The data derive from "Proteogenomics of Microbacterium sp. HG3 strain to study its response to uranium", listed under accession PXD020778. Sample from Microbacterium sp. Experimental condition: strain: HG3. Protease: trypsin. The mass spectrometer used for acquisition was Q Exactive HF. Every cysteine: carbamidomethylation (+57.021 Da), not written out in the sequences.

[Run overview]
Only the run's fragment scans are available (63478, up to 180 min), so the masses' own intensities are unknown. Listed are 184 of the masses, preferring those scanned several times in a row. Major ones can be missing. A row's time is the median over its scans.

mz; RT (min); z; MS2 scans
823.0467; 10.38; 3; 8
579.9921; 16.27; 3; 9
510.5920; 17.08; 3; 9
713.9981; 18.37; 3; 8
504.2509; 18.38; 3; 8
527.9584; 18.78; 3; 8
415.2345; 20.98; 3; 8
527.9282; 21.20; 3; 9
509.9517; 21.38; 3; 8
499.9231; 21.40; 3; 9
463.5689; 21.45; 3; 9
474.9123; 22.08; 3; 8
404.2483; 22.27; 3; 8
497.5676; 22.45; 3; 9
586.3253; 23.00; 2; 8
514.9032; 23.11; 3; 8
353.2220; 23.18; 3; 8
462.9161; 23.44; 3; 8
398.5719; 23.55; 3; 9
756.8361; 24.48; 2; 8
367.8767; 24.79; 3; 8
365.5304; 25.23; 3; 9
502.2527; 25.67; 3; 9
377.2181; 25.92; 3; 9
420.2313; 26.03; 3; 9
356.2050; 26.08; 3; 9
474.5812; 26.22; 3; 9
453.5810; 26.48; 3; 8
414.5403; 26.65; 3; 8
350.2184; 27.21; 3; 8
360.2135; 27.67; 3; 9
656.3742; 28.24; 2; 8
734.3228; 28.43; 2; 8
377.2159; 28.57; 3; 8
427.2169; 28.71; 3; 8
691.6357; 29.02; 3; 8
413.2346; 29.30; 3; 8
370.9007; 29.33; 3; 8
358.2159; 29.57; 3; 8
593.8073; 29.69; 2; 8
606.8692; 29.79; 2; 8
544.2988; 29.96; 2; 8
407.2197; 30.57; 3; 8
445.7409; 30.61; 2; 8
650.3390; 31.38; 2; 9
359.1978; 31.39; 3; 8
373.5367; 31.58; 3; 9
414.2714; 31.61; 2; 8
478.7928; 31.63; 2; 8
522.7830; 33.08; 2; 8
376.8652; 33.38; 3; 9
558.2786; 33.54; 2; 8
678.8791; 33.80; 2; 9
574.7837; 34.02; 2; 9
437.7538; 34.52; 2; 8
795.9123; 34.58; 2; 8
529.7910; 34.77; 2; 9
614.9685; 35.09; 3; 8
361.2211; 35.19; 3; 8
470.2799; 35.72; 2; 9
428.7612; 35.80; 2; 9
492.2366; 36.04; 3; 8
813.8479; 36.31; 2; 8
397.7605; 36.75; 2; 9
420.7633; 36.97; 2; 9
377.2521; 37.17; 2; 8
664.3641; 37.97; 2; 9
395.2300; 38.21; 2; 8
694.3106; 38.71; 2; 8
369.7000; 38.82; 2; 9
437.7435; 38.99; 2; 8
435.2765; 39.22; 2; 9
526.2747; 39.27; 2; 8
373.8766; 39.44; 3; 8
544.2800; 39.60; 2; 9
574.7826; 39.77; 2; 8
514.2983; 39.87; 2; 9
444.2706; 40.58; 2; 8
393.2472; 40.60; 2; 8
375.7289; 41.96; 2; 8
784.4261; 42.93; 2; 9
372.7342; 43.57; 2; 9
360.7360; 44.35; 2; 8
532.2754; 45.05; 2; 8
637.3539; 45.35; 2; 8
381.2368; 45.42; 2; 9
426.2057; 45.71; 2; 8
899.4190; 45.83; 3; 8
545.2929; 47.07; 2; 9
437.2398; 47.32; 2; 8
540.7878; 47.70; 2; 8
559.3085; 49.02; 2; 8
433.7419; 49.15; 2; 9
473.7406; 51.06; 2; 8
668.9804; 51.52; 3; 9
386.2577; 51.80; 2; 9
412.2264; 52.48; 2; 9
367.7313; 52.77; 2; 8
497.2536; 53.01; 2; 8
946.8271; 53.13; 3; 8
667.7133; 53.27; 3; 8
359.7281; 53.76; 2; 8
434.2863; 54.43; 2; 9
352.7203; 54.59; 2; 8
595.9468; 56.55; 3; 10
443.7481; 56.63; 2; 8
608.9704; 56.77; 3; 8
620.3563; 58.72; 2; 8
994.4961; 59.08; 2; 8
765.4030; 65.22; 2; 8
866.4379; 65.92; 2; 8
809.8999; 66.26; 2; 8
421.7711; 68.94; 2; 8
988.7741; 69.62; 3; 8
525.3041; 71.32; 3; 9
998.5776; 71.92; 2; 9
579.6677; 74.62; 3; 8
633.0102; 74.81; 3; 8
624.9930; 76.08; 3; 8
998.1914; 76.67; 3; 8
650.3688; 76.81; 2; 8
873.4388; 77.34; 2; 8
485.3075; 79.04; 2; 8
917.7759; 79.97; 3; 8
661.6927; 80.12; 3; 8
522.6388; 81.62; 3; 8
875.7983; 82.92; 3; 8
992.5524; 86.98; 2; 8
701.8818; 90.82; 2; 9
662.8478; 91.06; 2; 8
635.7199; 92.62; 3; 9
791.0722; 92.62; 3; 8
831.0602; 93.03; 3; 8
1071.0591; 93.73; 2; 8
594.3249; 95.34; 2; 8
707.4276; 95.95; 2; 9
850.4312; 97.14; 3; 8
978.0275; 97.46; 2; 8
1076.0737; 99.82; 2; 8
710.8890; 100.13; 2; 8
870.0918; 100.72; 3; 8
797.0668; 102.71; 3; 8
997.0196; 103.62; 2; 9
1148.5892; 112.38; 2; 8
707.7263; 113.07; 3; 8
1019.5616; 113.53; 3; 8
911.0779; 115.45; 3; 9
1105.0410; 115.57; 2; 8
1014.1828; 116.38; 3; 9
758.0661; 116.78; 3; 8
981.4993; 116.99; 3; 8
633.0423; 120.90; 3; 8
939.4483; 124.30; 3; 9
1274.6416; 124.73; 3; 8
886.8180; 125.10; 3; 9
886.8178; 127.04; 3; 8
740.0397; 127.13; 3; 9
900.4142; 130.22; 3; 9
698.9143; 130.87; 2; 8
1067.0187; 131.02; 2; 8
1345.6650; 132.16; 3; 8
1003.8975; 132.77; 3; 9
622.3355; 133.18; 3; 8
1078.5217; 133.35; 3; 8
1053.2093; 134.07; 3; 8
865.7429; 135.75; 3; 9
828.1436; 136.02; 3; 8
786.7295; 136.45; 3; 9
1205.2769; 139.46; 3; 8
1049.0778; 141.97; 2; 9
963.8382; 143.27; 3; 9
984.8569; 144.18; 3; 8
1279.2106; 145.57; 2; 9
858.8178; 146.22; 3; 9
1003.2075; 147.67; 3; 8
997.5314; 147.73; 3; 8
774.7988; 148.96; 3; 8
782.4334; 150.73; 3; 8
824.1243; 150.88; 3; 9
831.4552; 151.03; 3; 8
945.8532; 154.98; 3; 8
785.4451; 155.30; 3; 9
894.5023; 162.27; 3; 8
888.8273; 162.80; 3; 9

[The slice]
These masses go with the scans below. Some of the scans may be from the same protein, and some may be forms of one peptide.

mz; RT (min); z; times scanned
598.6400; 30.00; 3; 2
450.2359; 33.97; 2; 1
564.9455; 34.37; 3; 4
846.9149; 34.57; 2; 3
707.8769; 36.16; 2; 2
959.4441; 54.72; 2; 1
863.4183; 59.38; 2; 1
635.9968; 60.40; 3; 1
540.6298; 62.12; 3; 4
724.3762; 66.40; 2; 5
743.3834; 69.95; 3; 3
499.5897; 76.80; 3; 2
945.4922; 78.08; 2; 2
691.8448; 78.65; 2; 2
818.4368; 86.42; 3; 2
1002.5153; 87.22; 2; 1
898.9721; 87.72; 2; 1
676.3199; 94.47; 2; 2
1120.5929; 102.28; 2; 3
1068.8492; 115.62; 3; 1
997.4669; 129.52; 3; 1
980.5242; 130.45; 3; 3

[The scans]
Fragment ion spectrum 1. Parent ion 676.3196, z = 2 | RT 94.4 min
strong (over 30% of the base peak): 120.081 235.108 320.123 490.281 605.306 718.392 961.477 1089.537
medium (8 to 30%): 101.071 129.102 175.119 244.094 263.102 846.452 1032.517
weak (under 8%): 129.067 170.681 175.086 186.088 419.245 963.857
Peak identities: imm Q = 101.071 | imm F = 120.081 | internal GA = 129.067 | y1 = 175.119 | a2 = 235.108 | internal DQ = 244.094 | b2 = 263.102 | b3 = 320.123 | y3 = 419.245 | y4 = 490.281 | y5 = 605.306 | y6 = 718.392 | y7 = 846.452 | y8 = 961.477 | y9 = 1032.517 | y10 = 1089.537
Shortlist:
1. DFGADQLDAMLR: high

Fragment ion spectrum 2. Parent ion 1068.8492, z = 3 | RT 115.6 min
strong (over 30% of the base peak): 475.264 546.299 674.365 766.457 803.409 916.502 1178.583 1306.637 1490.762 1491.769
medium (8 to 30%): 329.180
Peak identities: y5 = 475.264 | y6 = 546.299 | y7 = 674.365 | y8 = 803.409 | y9 = 916.502 | y11 = 1178.583 | y12 = 1306.637 | y14 = 1490.762 | y14 isotope = 1491.769
Shortlist:
1. GRADYMGMLGTVM(ox)NSLALQDFLEQAGAATR selected as M+1: very low
2. GRADYMGM(ox)LGTVMNSLALQDFLEQAGAATR selected as M+1: very low
3. GRADYM(ox)GMLGTVMNSLALQDFLEQAGAATR selected as M+1: very low
Protein: a variant or close relative of UMP kinase (pyrH, A0ACD4B1L8, Microbacterium maritypicum)

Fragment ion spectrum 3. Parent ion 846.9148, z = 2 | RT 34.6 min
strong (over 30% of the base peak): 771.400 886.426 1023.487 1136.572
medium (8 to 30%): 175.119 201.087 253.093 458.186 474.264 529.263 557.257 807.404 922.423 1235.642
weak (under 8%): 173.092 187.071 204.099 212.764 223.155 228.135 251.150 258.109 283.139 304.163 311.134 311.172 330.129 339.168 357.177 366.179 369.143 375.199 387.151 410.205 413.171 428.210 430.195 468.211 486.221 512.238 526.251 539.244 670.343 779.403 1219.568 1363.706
Peak identities: a2 = 173.092 | y1 = 175.119 | internal EG = 187.071 | b2 = 201.087 | internal LH-CO = 223.155 | internal GAV = 228.135 | internal LH = 251.150 | internal HD = 253.093 | internal EGA = 258.109 | y2 = 304.163 | b3 = 330.129 | internal EGAV = 357.177 | internal LHD = 366.179 | b4-H2O = 369.143 | y3 = 375.199 | b4 = 387.151 | a5 = 430.195 | b5 = 458.186 | y4 = 474.264 | y9++ = 512.238 | a6 = 529.263 | b6-H2O = 539.244 | b6 = 557.257 | b7 = 670.343 | y7 = 771.400 | a8 = 779.403 | b8 = 807.404 | y8 = 886.426 | b9 = 922.423 | y9 = 1023.487 | y10 = 1136.572 | b12 = 1219.568 | y11 = 1235.642 | y13 = 1363.706
Shortlist:
1. AEEGAVLHDPAEVAER: high

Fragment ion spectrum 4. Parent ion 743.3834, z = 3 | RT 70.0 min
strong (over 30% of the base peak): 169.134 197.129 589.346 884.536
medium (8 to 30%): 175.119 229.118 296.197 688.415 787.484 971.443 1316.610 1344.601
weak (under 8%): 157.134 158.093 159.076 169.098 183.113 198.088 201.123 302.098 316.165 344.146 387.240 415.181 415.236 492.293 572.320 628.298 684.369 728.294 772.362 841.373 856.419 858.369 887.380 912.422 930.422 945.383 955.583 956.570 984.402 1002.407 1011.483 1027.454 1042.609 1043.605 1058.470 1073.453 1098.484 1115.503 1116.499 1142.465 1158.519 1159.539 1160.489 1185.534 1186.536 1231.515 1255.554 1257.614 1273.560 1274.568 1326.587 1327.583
Peak identities: y1-NH3 = 158.093 | internal AS = 159.076 | internal AP = 169.098 | internal PV-CO = 169.134 | y1 = 175.119 | internal PV = 197.129 | a2 = 201.123 | b2 = 229.118 | internal PVV = 296.197 | internal DDA = 302.098 | internal PAF = 316.165 | b3 = 344.146 | b4 = 415.181 | internal VPAF = 415.236 | y4 = 492.293 | y5-NH3 = 572.320 | y5 = 589.346 | b6 = 684.369 | y6 = 688.415 | y7 = 787.484 | b8 = 856.419 | y8 = 884.536 | b9 = 971.443 | y10 = 1042.609 | b10 = 1058.470 | b11 = 1115.503 | b11 isotope = 1116.499 | b12 = 1186.536 | b13-H2O = 1255.554 | b13 = 1273.560 | b13 isotope = 1274.568 | a14 = 1316.610 | b14-H2O = 1326.587 | b14-NH3 = 1327.583 | b14 = 1344.601
Shortlist:
1. IDDALRGDDSGASAPVVPAFVR: high

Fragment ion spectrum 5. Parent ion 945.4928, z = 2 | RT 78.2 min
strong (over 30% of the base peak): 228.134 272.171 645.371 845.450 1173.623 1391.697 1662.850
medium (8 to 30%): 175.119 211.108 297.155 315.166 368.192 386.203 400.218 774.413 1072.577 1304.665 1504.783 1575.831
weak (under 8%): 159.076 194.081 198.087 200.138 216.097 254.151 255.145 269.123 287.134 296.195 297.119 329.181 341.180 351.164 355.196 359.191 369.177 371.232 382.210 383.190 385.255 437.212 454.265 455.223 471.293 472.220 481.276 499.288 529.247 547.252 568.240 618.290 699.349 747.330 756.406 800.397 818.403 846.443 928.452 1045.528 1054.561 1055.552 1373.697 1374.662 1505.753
Peak identities: internal SA = 159.076 | y1 = 175.119 | internal QS-H2O = 198.087 | a2 = 200.138 | b2-NH3 = 211.108 | internal QS = 216.097 | b2 = 228.134 | y2-NH3 = 255.145 | internal QSA-H2O = 269.123 | y2 = 272.171 | internal QSA = 287.134 | b3-H2O = 297.155 | b3 = 315.166 | internal TQV = 329.181 | internal SAIS = 359.191 | b4-H2O = 368.192 | b4-NH3 = 369.177 | y3 = 385.255 | b4 = 386.203 | internal QSAI = 400.218 | a5 = 471.293 | b5-H2O = 481.276 | b5 = 499.288 | y5 = 645.371 | b7-H2O = 699.349 | y6-H2O = 756.406 | y6 = 774.413 | b8-H2O = 800.397 | b8 = 818.403 | y7 = 845.450 | b9-H2O = 928.452 | b10 = 1045.528 | y9-H2O = 1054.561 | y9-NH3 = 1055.552 | y9 = 1072.577 | y10 = 1173.623 | y11 = 1304.665 | y12-H2O = 1373.697 | y12-NH3 = 1374.662 | y12 = 1391.697 | y13 = 1504.783 | y14 = 1575.831 | y15 = 1662.850
Shortlist:
1. VQSAISMTQVAEPYIPR: high
Protein: UMP kinase (pyrH, A0ACD4B1L8, Microbacterium maritypicum)

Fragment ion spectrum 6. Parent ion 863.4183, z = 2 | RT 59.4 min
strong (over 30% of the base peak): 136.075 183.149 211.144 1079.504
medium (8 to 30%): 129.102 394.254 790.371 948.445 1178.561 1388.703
Peak identities: imm Y = 136.075 | internal PL-CO = 183.149 | internal PL = 211.144 | y6 = 790.371 | y8 = 948.445 | y9 = 1079.504 | y10 = 1178.561 | y12 = 1388.703
Shortlist:
1. SSYPLVMSAYSDHIR: fairly high

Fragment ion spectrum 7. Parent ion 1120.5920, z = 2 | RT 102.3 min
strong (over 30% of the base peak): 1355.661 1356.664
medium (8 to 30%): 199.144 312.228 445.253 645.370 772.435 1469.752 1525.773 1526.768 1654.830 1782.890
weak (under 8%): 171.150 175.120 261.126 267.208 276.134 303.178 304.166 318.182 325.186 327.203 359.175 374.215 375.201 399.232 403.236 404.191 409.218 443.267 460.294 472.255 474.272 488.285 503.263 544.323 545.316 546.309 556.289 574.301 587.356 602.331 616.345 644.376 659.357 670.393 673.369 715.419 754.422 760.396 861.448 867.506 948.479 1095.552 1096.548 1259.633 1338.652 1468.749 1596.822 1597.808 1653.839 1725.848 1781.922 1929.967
Peak identities: a2 = 171.150 | y1 = 175.120 | b2 = 199.144 | internal PY = 261.126 | internal FGA = 276.134 | y2 = 303.178 | b3 = 312.228 | internal IFG = 318.182 | y3 = 374.215 | y4 = 445.253 | y5 = 544.323 | b6 = 587.356 | b7 = 644.376 | y6 = 645.370 | b8 = 715.419 | b9-H2O = 754.422 | y7 = 760.396 | b9 = 772.435 | y8 = 861.448 | b10-H2O = 867.506 | y9 = 948.479 | y10 = 1095.552 | y10 isotope = 1096.548 | y12-NH3 = 1338.652 | y12 = 1355.661 | y12 isotope = 1356.664 | y13 = 1468.749 | y14 = 1525.773 | y15 = 1596.822 | y16 = 1653.839
Shortlist:
1. VVIFGAGAGLPYFSTDTVAAQR: high
Protein: UMP kinase (pyrH, A0ACD4B1L8, Microbacterium maritypicum)

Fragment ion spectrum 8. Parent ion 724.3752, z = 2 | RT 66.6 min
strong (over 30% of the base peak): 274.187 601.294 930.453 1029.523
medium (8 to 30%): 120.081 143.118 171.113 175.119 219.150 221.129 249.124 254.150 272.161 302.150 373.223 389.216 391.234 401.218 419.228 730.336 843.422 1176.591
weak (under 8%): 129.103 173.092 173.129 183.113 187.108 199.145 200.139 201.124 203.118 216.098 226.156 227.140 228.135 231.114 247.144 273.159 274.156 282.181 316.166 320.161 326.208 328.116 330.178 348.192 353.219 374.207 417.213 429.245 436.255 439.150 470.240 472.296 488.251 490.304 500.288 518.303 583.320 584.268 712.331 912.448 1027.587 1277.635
Peak identities: imm F = 120.081 | a2 = 143.118 | b2 = 171.113 | internal AT = 173.092 | internal SI-CO = 173.129 | y1 = 175.119 | internal SI-H2O = 183.113 | internal VS = 187.108 | internal SI = 201.124 | internal FV-CO = 219.150 | internal TF-CO = 221.129 | internal TF-H2O = 231.114 | internal FV = 247.144 | internal TF = 249.124 | b3-H2O = 254.150 | b3 = 272.161 | y2 = 274.187 | internal ATF-H2O = 302.150 | internal ATF = 320.161 | internal PDD = 328.116 | internal TFV = 348.192 | y3 = 389.216 | a4 = 391.234 | b4-H2O = 401.218 | b4 = 419.228 | a5 = 490.304 | b5-H2O = 500.288 | b5 = 518.303 | y5-NH3 = 584.268 | y5 = 601.294 | y6-H2O = 712.331 | y6 = 730.336 | y7 = 843.422 | y8-H2O = 912.448 | y8 = 930.453 | y9 = 1029.523 | y10 = 1176.591 | y11 = 1277.635
Shortlist:
1. VATFVSIEPDDVR: high
Protein: phosphoserine transaminase (F6W70_04055, A0AAD3ZZJ2, Microbacterium maritypicum)

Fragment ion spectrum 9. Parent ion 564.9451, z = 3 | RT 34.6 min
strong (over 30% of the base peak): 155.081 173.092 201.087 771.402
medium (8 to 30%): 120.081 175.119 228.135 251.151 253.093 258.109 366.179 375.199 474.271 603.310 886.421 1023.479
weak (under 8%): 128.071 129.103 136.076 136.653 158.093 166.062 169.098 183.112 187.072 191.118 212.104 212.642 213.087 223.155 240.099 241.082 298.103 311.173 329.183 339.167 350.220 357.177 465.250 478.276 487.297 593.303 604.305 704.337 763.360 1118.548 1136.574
Same neutral mass as scan 3, at another charge and at about the same time. Shared peaks include that scan's b2, y1, y3, y4, y7, y8, y9 and y10.
Peak identities: y1-NH3 = 158.093 | internal PA = 169.098 | a2 = 173.092 | y1 = 175.119 | internal EG = 187.072 | b2 = 201.087 | internal DP = 213.087 | internal LH-CO = 223.155 | internal GAV = 228.135 | internal EGA-H2O = 240.099 | internal LH = 251.151 | internal HD = 253.093 | internal EGA = 258.109 | internal VLH = 350.220 | internal EGAV = 357.177 | internal LHD = 366.179 | y3 = 375.199 | y4 = 474.271 | y5 = 603.310 | y7 = 771.402 | y8 = 886.421 | y9 = 1023.479 | y10-H2O = 1118.548 | y10 = 1136.574
Shortlist:
1. AEEGAVLHDPAEVAER: high

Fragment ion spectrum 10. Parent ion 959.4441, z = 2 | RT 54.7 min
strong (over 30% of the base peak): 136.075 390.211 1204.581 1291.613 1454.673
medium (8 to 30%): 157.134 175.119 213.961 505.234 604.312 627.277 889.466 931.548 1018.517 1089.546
Peak identities: imm Y = 136.075 | y1 = 175.119 | y4 = 390.211 | y5 = 505.234 | y6 = 604.312 | b5 = 627.277 | y9 = 889.466 | y10 = 1018.517 | y11 = 1089.546 | y12 = 1204.581 | y13 = 1291.613 | y14 = 1454.673
Shortlist:
1. DGYKYSDAETAIVDGASR: high

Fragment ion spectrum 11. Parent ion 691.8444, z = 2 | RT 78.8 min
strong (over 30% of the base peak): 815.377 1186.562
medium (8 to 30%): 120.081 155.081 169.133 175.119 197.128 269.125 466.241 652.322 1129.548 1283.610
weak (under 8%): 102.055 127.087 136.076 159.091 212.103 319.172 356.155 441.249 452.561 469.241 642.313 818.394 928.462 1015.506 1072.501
Peak identities: imm F = 120.081 | internal PG-CO = 127.087 | imm Y = 136.076 | internal PG = 155.081 | imm W = 159.091 | a2 = 169.133 | y1 = 175.119 | b2 = 197.128 | internal PGG = 212.103 | internal PGGG = 269.125 | y3 = 319.172 | internal PGGGS = 356.155 | y4 = 466.241 | internal PGGGSL = 469.241 | y12++ = 642.313 | y5 = 652.322 | y6 = 815.377 | y7 = 928.462 | y8 = 1015.506 | y9 = 1072.501 | y10 = 1129.548 | y11 = 1186.562 | y12 = 1283.610
Shortlist:
1. VPGGGSLYWFSGR: high

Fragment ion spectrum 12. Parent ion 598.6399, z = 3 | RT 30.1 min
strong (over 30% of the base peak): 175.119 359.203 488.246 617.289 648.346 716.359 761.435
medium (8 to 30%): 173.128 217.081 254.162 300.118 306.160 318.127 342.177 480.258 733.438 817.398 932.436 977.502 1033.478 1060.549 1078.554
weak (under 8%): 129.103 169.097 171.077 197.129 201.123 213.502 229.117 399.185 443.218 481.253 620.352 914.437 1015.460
Peak identities: internal PA = 169.097 | internal TV-CO = 173.128 | y1 = 175.119 | internal TV = 201.123 | internal TD = 217.081 | internal VE = 229.117 | b2 = 254.162 | internal TDT-H2O = 300.118 | internal TDT = 318.127 | y3-NH3 = 342.177 | y3 = 359.203 | b4 = 480.258 | y4 = 488.246 | y5 = 617.289 | a6 = 620.352 | b6 = 648.346 | y6 = 716.359 | a7 = 733.438 | b7 = 761.435 | y7 = 817.398 | y8 = 932.436 | b9 = 977.502 | y9-H2O = 1015.460 | y9 = 1033.478 | b10-H2O = 1060.549 | b10 = 1078.554
Shortlist:
1. PRPEPAITDTVEEPSR: high

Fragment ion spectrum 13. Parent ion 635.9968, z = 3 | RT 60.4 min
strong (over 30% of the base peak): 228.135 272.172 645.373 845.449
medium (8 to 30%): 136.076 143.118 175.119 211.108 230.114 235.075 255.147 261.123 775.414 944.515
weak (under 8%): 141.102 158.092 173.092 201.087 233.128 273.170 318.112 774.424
Compared with scan 5, the neutral mass is about 16.00 Da heavier. The peaks in common include scan 5's b2, y1, y2, y5, y6 and y7.
Peak identities: imm Y = 136.076 | y1-NH3 = 158.092 | internal AE-CO = 173.092 | y1 = 175.119 | internal AE = 201.087 | b2-NH3 = 211.108 | b2 = 228.135 | internal TQ = 230.114 | internal PY-CO = 233.128 | internal SM(ox) = 235.075 | y2-NH3 = 255.147 | internal PY = 261.123 | y2 = 272.172 | y5 = 645.373 | y6 = 774.424 | y7 = 845.449 | y8 = 944.515
Shortlist:
1. VQSAISM(ox)TQVAEPYIPR: fairly high
Protein: UMP kinase (pyrH, A0ACD4B1L8, Microbacterium maritypicum)

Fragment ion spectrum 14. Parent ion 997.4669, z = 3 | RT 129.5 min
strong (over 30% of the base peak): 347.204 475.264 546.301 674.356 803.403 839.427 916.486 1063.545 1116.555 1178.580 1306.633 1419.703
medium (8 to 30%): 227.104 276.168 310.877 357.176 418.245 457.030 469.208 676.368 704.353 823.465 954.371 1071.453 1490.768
Peak identities: y2 = 276.168 | y3 = 347.204 | internal LQD = 357.176 | y4 = 418.245 | y5 = 475.264 | y6 = 546.301 | y7 = 674.356 | y8 = 803.403 | y9 = 916.486 | b9-H2O = 954.371 | y10 = 1063.545 | b10 = 1071.453 | y11 = 1178.580 | y12 = 1306.633 | y13 = 1419.703 | y14 = 1490.768
Shortlist:
1. ADYM(ox)GM(ox)LGTVMNALALQDFLEQAGAATR: fairly high
Protein: UMP kinase (pyrH, A0ACD4B1L8, Microbacterium maritypicum)

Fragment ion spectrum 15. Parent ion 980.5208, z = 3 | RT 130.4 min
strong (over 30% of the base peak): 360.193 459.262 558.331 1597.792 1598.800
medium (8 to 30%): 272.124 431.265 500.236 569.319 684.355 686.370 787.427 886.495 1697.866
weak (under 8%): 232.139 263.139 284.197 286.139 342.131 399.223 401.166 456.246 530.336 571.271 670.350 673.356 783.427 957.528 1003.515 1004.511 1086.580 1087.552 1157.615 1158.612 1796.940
Peak identities: b3 = 284.197 | b4 = 399.223 | b7 = 684.355 | b13++ = 686.370 | b10 = 1086.580 | y14 = 1697.866 | y15 = 1796.940
Shortlist:
1. LLGDDAVFVRGVEGIDLFYDETRIAR: medium
Likely co-fragmented peptide: AIVGDLDVPVYVVPDEVAEAVTGFAVHR (3+, m/z 979.86): b5 = 456.246 | b8 = 783.427 | y7 = 787.427 | y8 = 886.495 | y9 = 957.528 | y11 = 1157.615 | y15 = 1597.792

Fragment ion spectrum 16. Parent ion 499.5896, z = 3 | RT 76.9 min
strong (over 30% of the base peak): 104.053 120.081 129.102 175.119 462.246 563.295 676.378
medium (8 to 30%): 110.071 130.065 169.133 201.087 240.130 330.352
Peak identities: imm M = 104.053 | imm F = 120.081 | y1 = 175.119 | b2-H2O = 240.130 | y3 = 462.246 | y4 = 563.295 | y5 = 676.378
Shortlist:
1. KEIFDGMLTTWR: fairly high

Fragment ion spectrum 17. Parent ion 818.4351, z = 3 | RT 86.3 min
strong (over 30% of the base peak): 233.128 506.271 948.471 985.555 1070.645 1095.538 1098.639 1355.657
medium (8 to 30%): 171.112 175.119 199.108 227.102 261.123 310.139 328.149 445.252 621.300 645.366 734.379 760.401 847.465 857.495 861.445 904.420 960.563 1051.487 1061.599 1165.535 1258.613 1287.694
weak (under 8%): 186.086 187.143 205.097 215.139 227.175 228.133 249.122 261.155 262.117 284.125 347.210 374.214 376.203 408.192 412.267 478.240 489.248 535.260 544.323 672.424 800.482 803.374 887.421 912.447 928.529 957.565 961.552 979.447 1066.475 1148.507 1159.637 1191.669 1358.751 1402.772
Compared with scan 7, this peptide measures about 213.11 Da heavier. Recurring here: that scan's y4, y5, y6, y7, y8, y9, y10 and y12. Shifted by that mass: that scan's b2 to 412.267 (b4 here), b6 to 800.482 (b8 here), b7 to 857.495 (b9 here), b8 to 928.529 (b10 here), b9 to 985.555 (b11 here).
Peak identities: internal GL = 171.112 | y1 = 175.119 | internal GAG = 186.086 | internal FG = 205.097 | internal PY-CO = 233.128 | internal PY = 261.123 | y3 = 374.214 | internal PYF = 408.192 | b4 = 412.267 | y4 = 445.252 | y5 = 544.323 | y11-NH3++ = 621.300 | y6 = 645.366 | b6 = 672.424 | y7 = 760.401 | b8 = 800.482 | b17++ = 847.465 | b9 = 857.495 | y8 = 861.445 | b10 = 928.529 | y9 = 948.471 | a11 = 957.565 | b11 = 985.555 | a12 = 1070.645 | y10 = 1095.538 | b12 = 1098.639 | y11 = 1258.613 | y12 = 1355.657 | b14 = 1358.751
Shortlist:
1. GRVVIFGAGAGLPYFSTDTVAAQR: high
Protein: UMP kinase (pyrH, A0ACD4B1L8, Microbacterium maritypicum)
Likely co-fragmented peptide: VSGPHGPGNTFNPETLLLDPYAR (3+, m/z 818.08): b5 = 478.240 | y4 = 506.271 | b6 = 535.260 | y6 = 734.379 | b9 = 803.374 | b10 = 904.420 | b11 = 1051.487 | y9 = 1061.599 | b12 = 1165.535 | y11 = 1287.694

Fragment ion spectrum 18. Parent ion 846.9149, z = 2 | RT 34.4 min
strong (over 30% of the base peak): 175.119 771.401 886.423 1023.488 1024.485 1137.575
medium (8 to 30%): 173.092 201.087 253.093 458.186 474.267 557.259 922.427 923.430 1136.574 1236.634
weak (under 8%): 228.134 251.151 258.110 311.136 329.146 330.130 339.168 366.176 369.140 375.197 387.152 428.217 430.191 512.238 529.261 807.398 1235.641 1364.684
The same precursor as scan 3 and at about the same time. Shared peaks include that scan's y1, y3, y4, y7, y8, y9, y10 and y11.
Peak identities: a2 = 173.092 | y1 = 175.119 | b2 = 201.087 | internal GAV = 228.134 | internal LH = 251.151 | internal HD = 253.093 | internal EGA = 258.110 | b3 = 330.130 | internal LHD = 366.176 | b4-H2O = 369.140 | y3 = 375.197 | b4 = 387.152 | a5 = 430.191 | b5 = 458.186 | y4 = 474.267 | a6 = 529.261 | b6 = 557.259 | y7 = 771.401 | b8 = 807.398 | y8 = 886.423 | b9 = 922.427 | y9 = 1023.488 | y10 = 1136.574 | y11 = 1235.641
Shortlist:
1. AEEGAVLHDPAEVAER: high

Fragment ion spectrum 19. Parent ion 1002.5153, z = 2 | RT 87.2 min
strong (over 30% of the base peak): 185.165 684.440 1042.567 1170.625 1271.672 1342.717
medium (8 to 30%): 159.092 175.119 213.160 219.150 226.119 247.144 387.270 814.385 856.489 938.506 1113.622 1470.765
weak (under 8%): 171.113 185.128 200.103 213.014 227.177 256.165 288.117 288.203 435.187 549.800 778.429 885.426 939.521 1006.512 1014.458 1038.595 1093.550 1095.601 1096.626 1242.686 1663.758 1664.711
Peak identities: imm W = 159.092 | y1 = 175.119 | internal AQ = 200.103 | a2 = 219.150 | b2 = 247.144 | internal TDA = 288.117 | y2 = 288.203 | y3 = 387.270 | internal FTDA = 435.187 | y6 = 684.440 | y8 = 856.489 | y9 = 1042.567 | y10-H2O = 1095.601 | y11 = 1170.625 | y12 = 1271.672 | y13 = 1342.717 | y14 = 1470.765
Shortlist:
1. VFTDAQATGAWGDPTVVLR: high
Likely co-fragmented peptide: VILDRNEVVGFVSANFDDEAPEEHFR (3+, m/z 1002.15): b2 = 213.160 | y6 = 814.385 | y7 = 885.426 | b8 = 939.521 | y8 = 1014.458 | b9 = 1038.595 | b11 = 1242.686

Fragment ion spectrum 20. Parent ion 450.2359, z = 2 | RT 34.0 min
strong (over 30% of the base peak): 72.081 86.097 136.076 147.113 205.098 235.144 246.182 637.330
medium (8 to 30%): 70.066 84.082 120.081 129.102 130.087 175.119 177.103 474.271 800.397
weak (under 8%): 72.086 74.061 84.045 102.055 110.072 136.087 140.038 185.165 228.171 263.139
Peak identities: imm V = 72.081 | imm E-H2O = 84.045 | imm L/I = 86.097 | imm E = 102.055 | imm Y = 136.076 | y1 = 175.119 | a2 = 235.144 | b2 = 263.139 | y4 = 474.271 | y5 = 637.330 | y6 = 800.397
Shortlist:
1. VYYGLER: high
Protein: Ribosomal silencing factor RsfS (rsfS, A0AAD4A045, Microbacterium maritypicum)

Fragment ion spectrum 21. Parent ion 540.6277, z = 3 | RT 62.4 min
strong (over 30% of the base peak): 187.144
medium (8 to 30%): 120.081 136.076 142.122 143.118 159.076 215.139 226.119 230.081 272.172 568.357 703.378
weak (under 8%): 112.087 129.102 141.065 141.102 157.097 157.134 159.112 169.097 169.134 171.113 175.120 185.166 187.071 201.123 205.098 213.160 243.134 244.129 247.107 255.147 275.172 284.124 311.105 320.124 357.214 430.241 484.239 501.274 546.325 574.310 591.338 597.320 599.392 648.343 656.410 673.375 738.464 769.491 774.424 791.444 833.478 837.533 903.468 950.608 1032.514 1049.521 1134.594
Peak identities: imm R-NH3 = 112.087 | imm Y = 136.076 | internal IG-CO = 143.118 | internal IG = 171.113 | y1 = 175.120 | internal VL-CO = 185.166 | a2 = 187.144 | internal TV = 201.123 | internal VL = 213.160 | b2 = 215.139 | internal GSV-H2O = 226.119 | internal LE = 243.134 | internal GSV = 244.129 | y2-NH3 = 255.147 | y2 = 272.172 | internal IGSV = 357.214 | y4-NH3 = 574.310 | y4 = 591.338 | y5-NH3 = 673.375 | y12++ = 703.378 | y6-NH3 = 774.424 | y6 = 791.444 | y7-NH3 = 903.468 | y8-NH3 = 1032.514 | y8 = 1049.521
Shortlist:
1. TIGSVLEETVYRPR: fairly high

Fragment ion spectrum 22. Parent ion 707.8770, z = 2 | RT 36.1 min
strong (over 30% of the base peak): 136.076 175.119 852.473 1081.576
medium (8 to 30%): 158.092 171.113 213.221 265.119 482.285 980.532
Peak identities: imm Y = 136.076 | y1-NH3 = 158.092 | b2 = 171.113 | y1 = 175.119 | internal YT = 265.119 | y4 = 482.285 | y8 = 852.473 | y9 = 980.532 | y10 = 1081.576
Shortlist:
1. VAYTQGALEGLHR: high

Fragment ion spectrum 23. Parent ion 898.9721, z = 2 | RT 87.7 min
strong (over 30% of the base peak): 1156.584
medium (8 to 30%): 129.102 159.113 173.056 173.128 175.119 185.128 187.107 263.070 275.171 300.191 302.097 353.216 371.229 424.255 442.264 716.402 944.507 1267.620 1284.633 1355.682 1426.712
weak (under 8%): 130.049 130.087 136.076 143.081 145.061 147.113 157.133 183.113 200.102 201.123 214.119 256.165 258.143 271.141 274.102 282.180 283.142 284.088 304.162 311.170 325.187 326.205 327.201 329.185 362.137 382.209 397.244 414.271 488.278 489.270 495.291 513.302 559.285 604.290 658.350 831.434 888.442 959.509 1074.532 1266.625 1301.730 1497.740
Peak identities: internal AA = 143.081 | internal LA-CO = 157.133 | a2 = 159.113 | y1 = 175.119 | internal LA = 185.128 | b2 = 187.107 | internal AQ = 200.102 | internal AAA = 214.119 | internal LAA = 256.165 | internal AAQ = 271.141 | b3-H2O = 282.180 | b3 = 300.191 | internal LAAA = 327.201 | b4-H2O = 353.216 | b4 = 371.229 | a5 = 414.271 | b5-H2O = 424.255 | b5 = 442.264 | y4 = 488.278 | b6-H2O = 495.291 | b6 = 513.302 | y6 = 716.402 | y7 = 831.434 | y8 = 944.507 | y10 = 1156.584 | y11-H2O = 1266.625 | y11-NH3 = 1267.620 | y11 = 1284.633 | y12 = 1355.682 | y13 = 1426.712 | y14 = 1497.740
Shortlist:
1. SVLAAAQPDLDLDELAR: high

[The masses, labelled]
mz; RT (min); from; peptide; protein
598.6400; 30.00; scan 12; PRPEPAITDTVEEPSR; -
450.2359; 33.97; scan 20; VYYGLER; rsfS
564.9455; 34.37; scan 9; AEEGAVLHDPAEVAER; -
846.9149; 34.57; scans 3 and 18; AEEGAVLHDPAEVAER; -
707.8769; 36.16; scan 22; VAYTQGALEGLHR; -
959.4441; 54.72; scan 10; DGYKYSDAETAIVDGASR; -
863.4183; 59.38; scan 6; SSYPLVMSAYSDHIR; -
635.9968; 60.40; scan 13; VQSAISM(ox)TQVAEPYIPR; pyrH
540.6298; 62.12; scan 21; TIGSVLEETVYRPR; -
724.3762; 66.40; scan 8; VATFVSIEPDDVR; phosphoserine transaminase (A0AAD3ZZJ2)
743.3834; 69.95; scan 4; IDDALRGDDSGASAPVVPAFVR; -
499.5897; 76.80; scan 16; KEIFDGMLTTWR; -
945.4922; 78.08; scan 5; VQSAISMTQVAEPYIPR; pyrH
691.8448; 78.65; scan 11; VPGGGSLYWFSGR; -
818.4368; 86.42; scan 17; GRVVIFGAGAGLPYFSTDTVAAQR; pyrH
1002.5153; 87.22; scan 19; VFTDAQATGAWGDPTVVLR; -
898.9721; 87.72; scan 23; SVLAAAQPDLDLDELAR; -
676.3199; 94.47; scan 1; DFGADQLDAMLR; -
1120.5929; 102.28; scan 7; VVIFGAGAGLPYFSTDTVAAQR; pyrH
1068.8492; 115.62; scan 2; GRADYMGMLGTVM(ox)NSLALQDFLEQAGAATR selected as M+1 (site uncertain); a variant or close relative of pyrH
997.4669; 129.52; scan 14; ADYM(ox)GM(ox)LGTVMNALALQDFLEQAGAATR; pyrH
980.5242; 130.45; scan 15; LLGDDAVFVRGVEGIDLFYDETRIAR (uncertain); -

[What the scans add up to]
- Scans 2, 5, 7, 13, 14 and 17: 5 peptides of UMP kinase (pyrH, A0ACD4B1L8, Microbacterium maritypicum) or of its close relatives.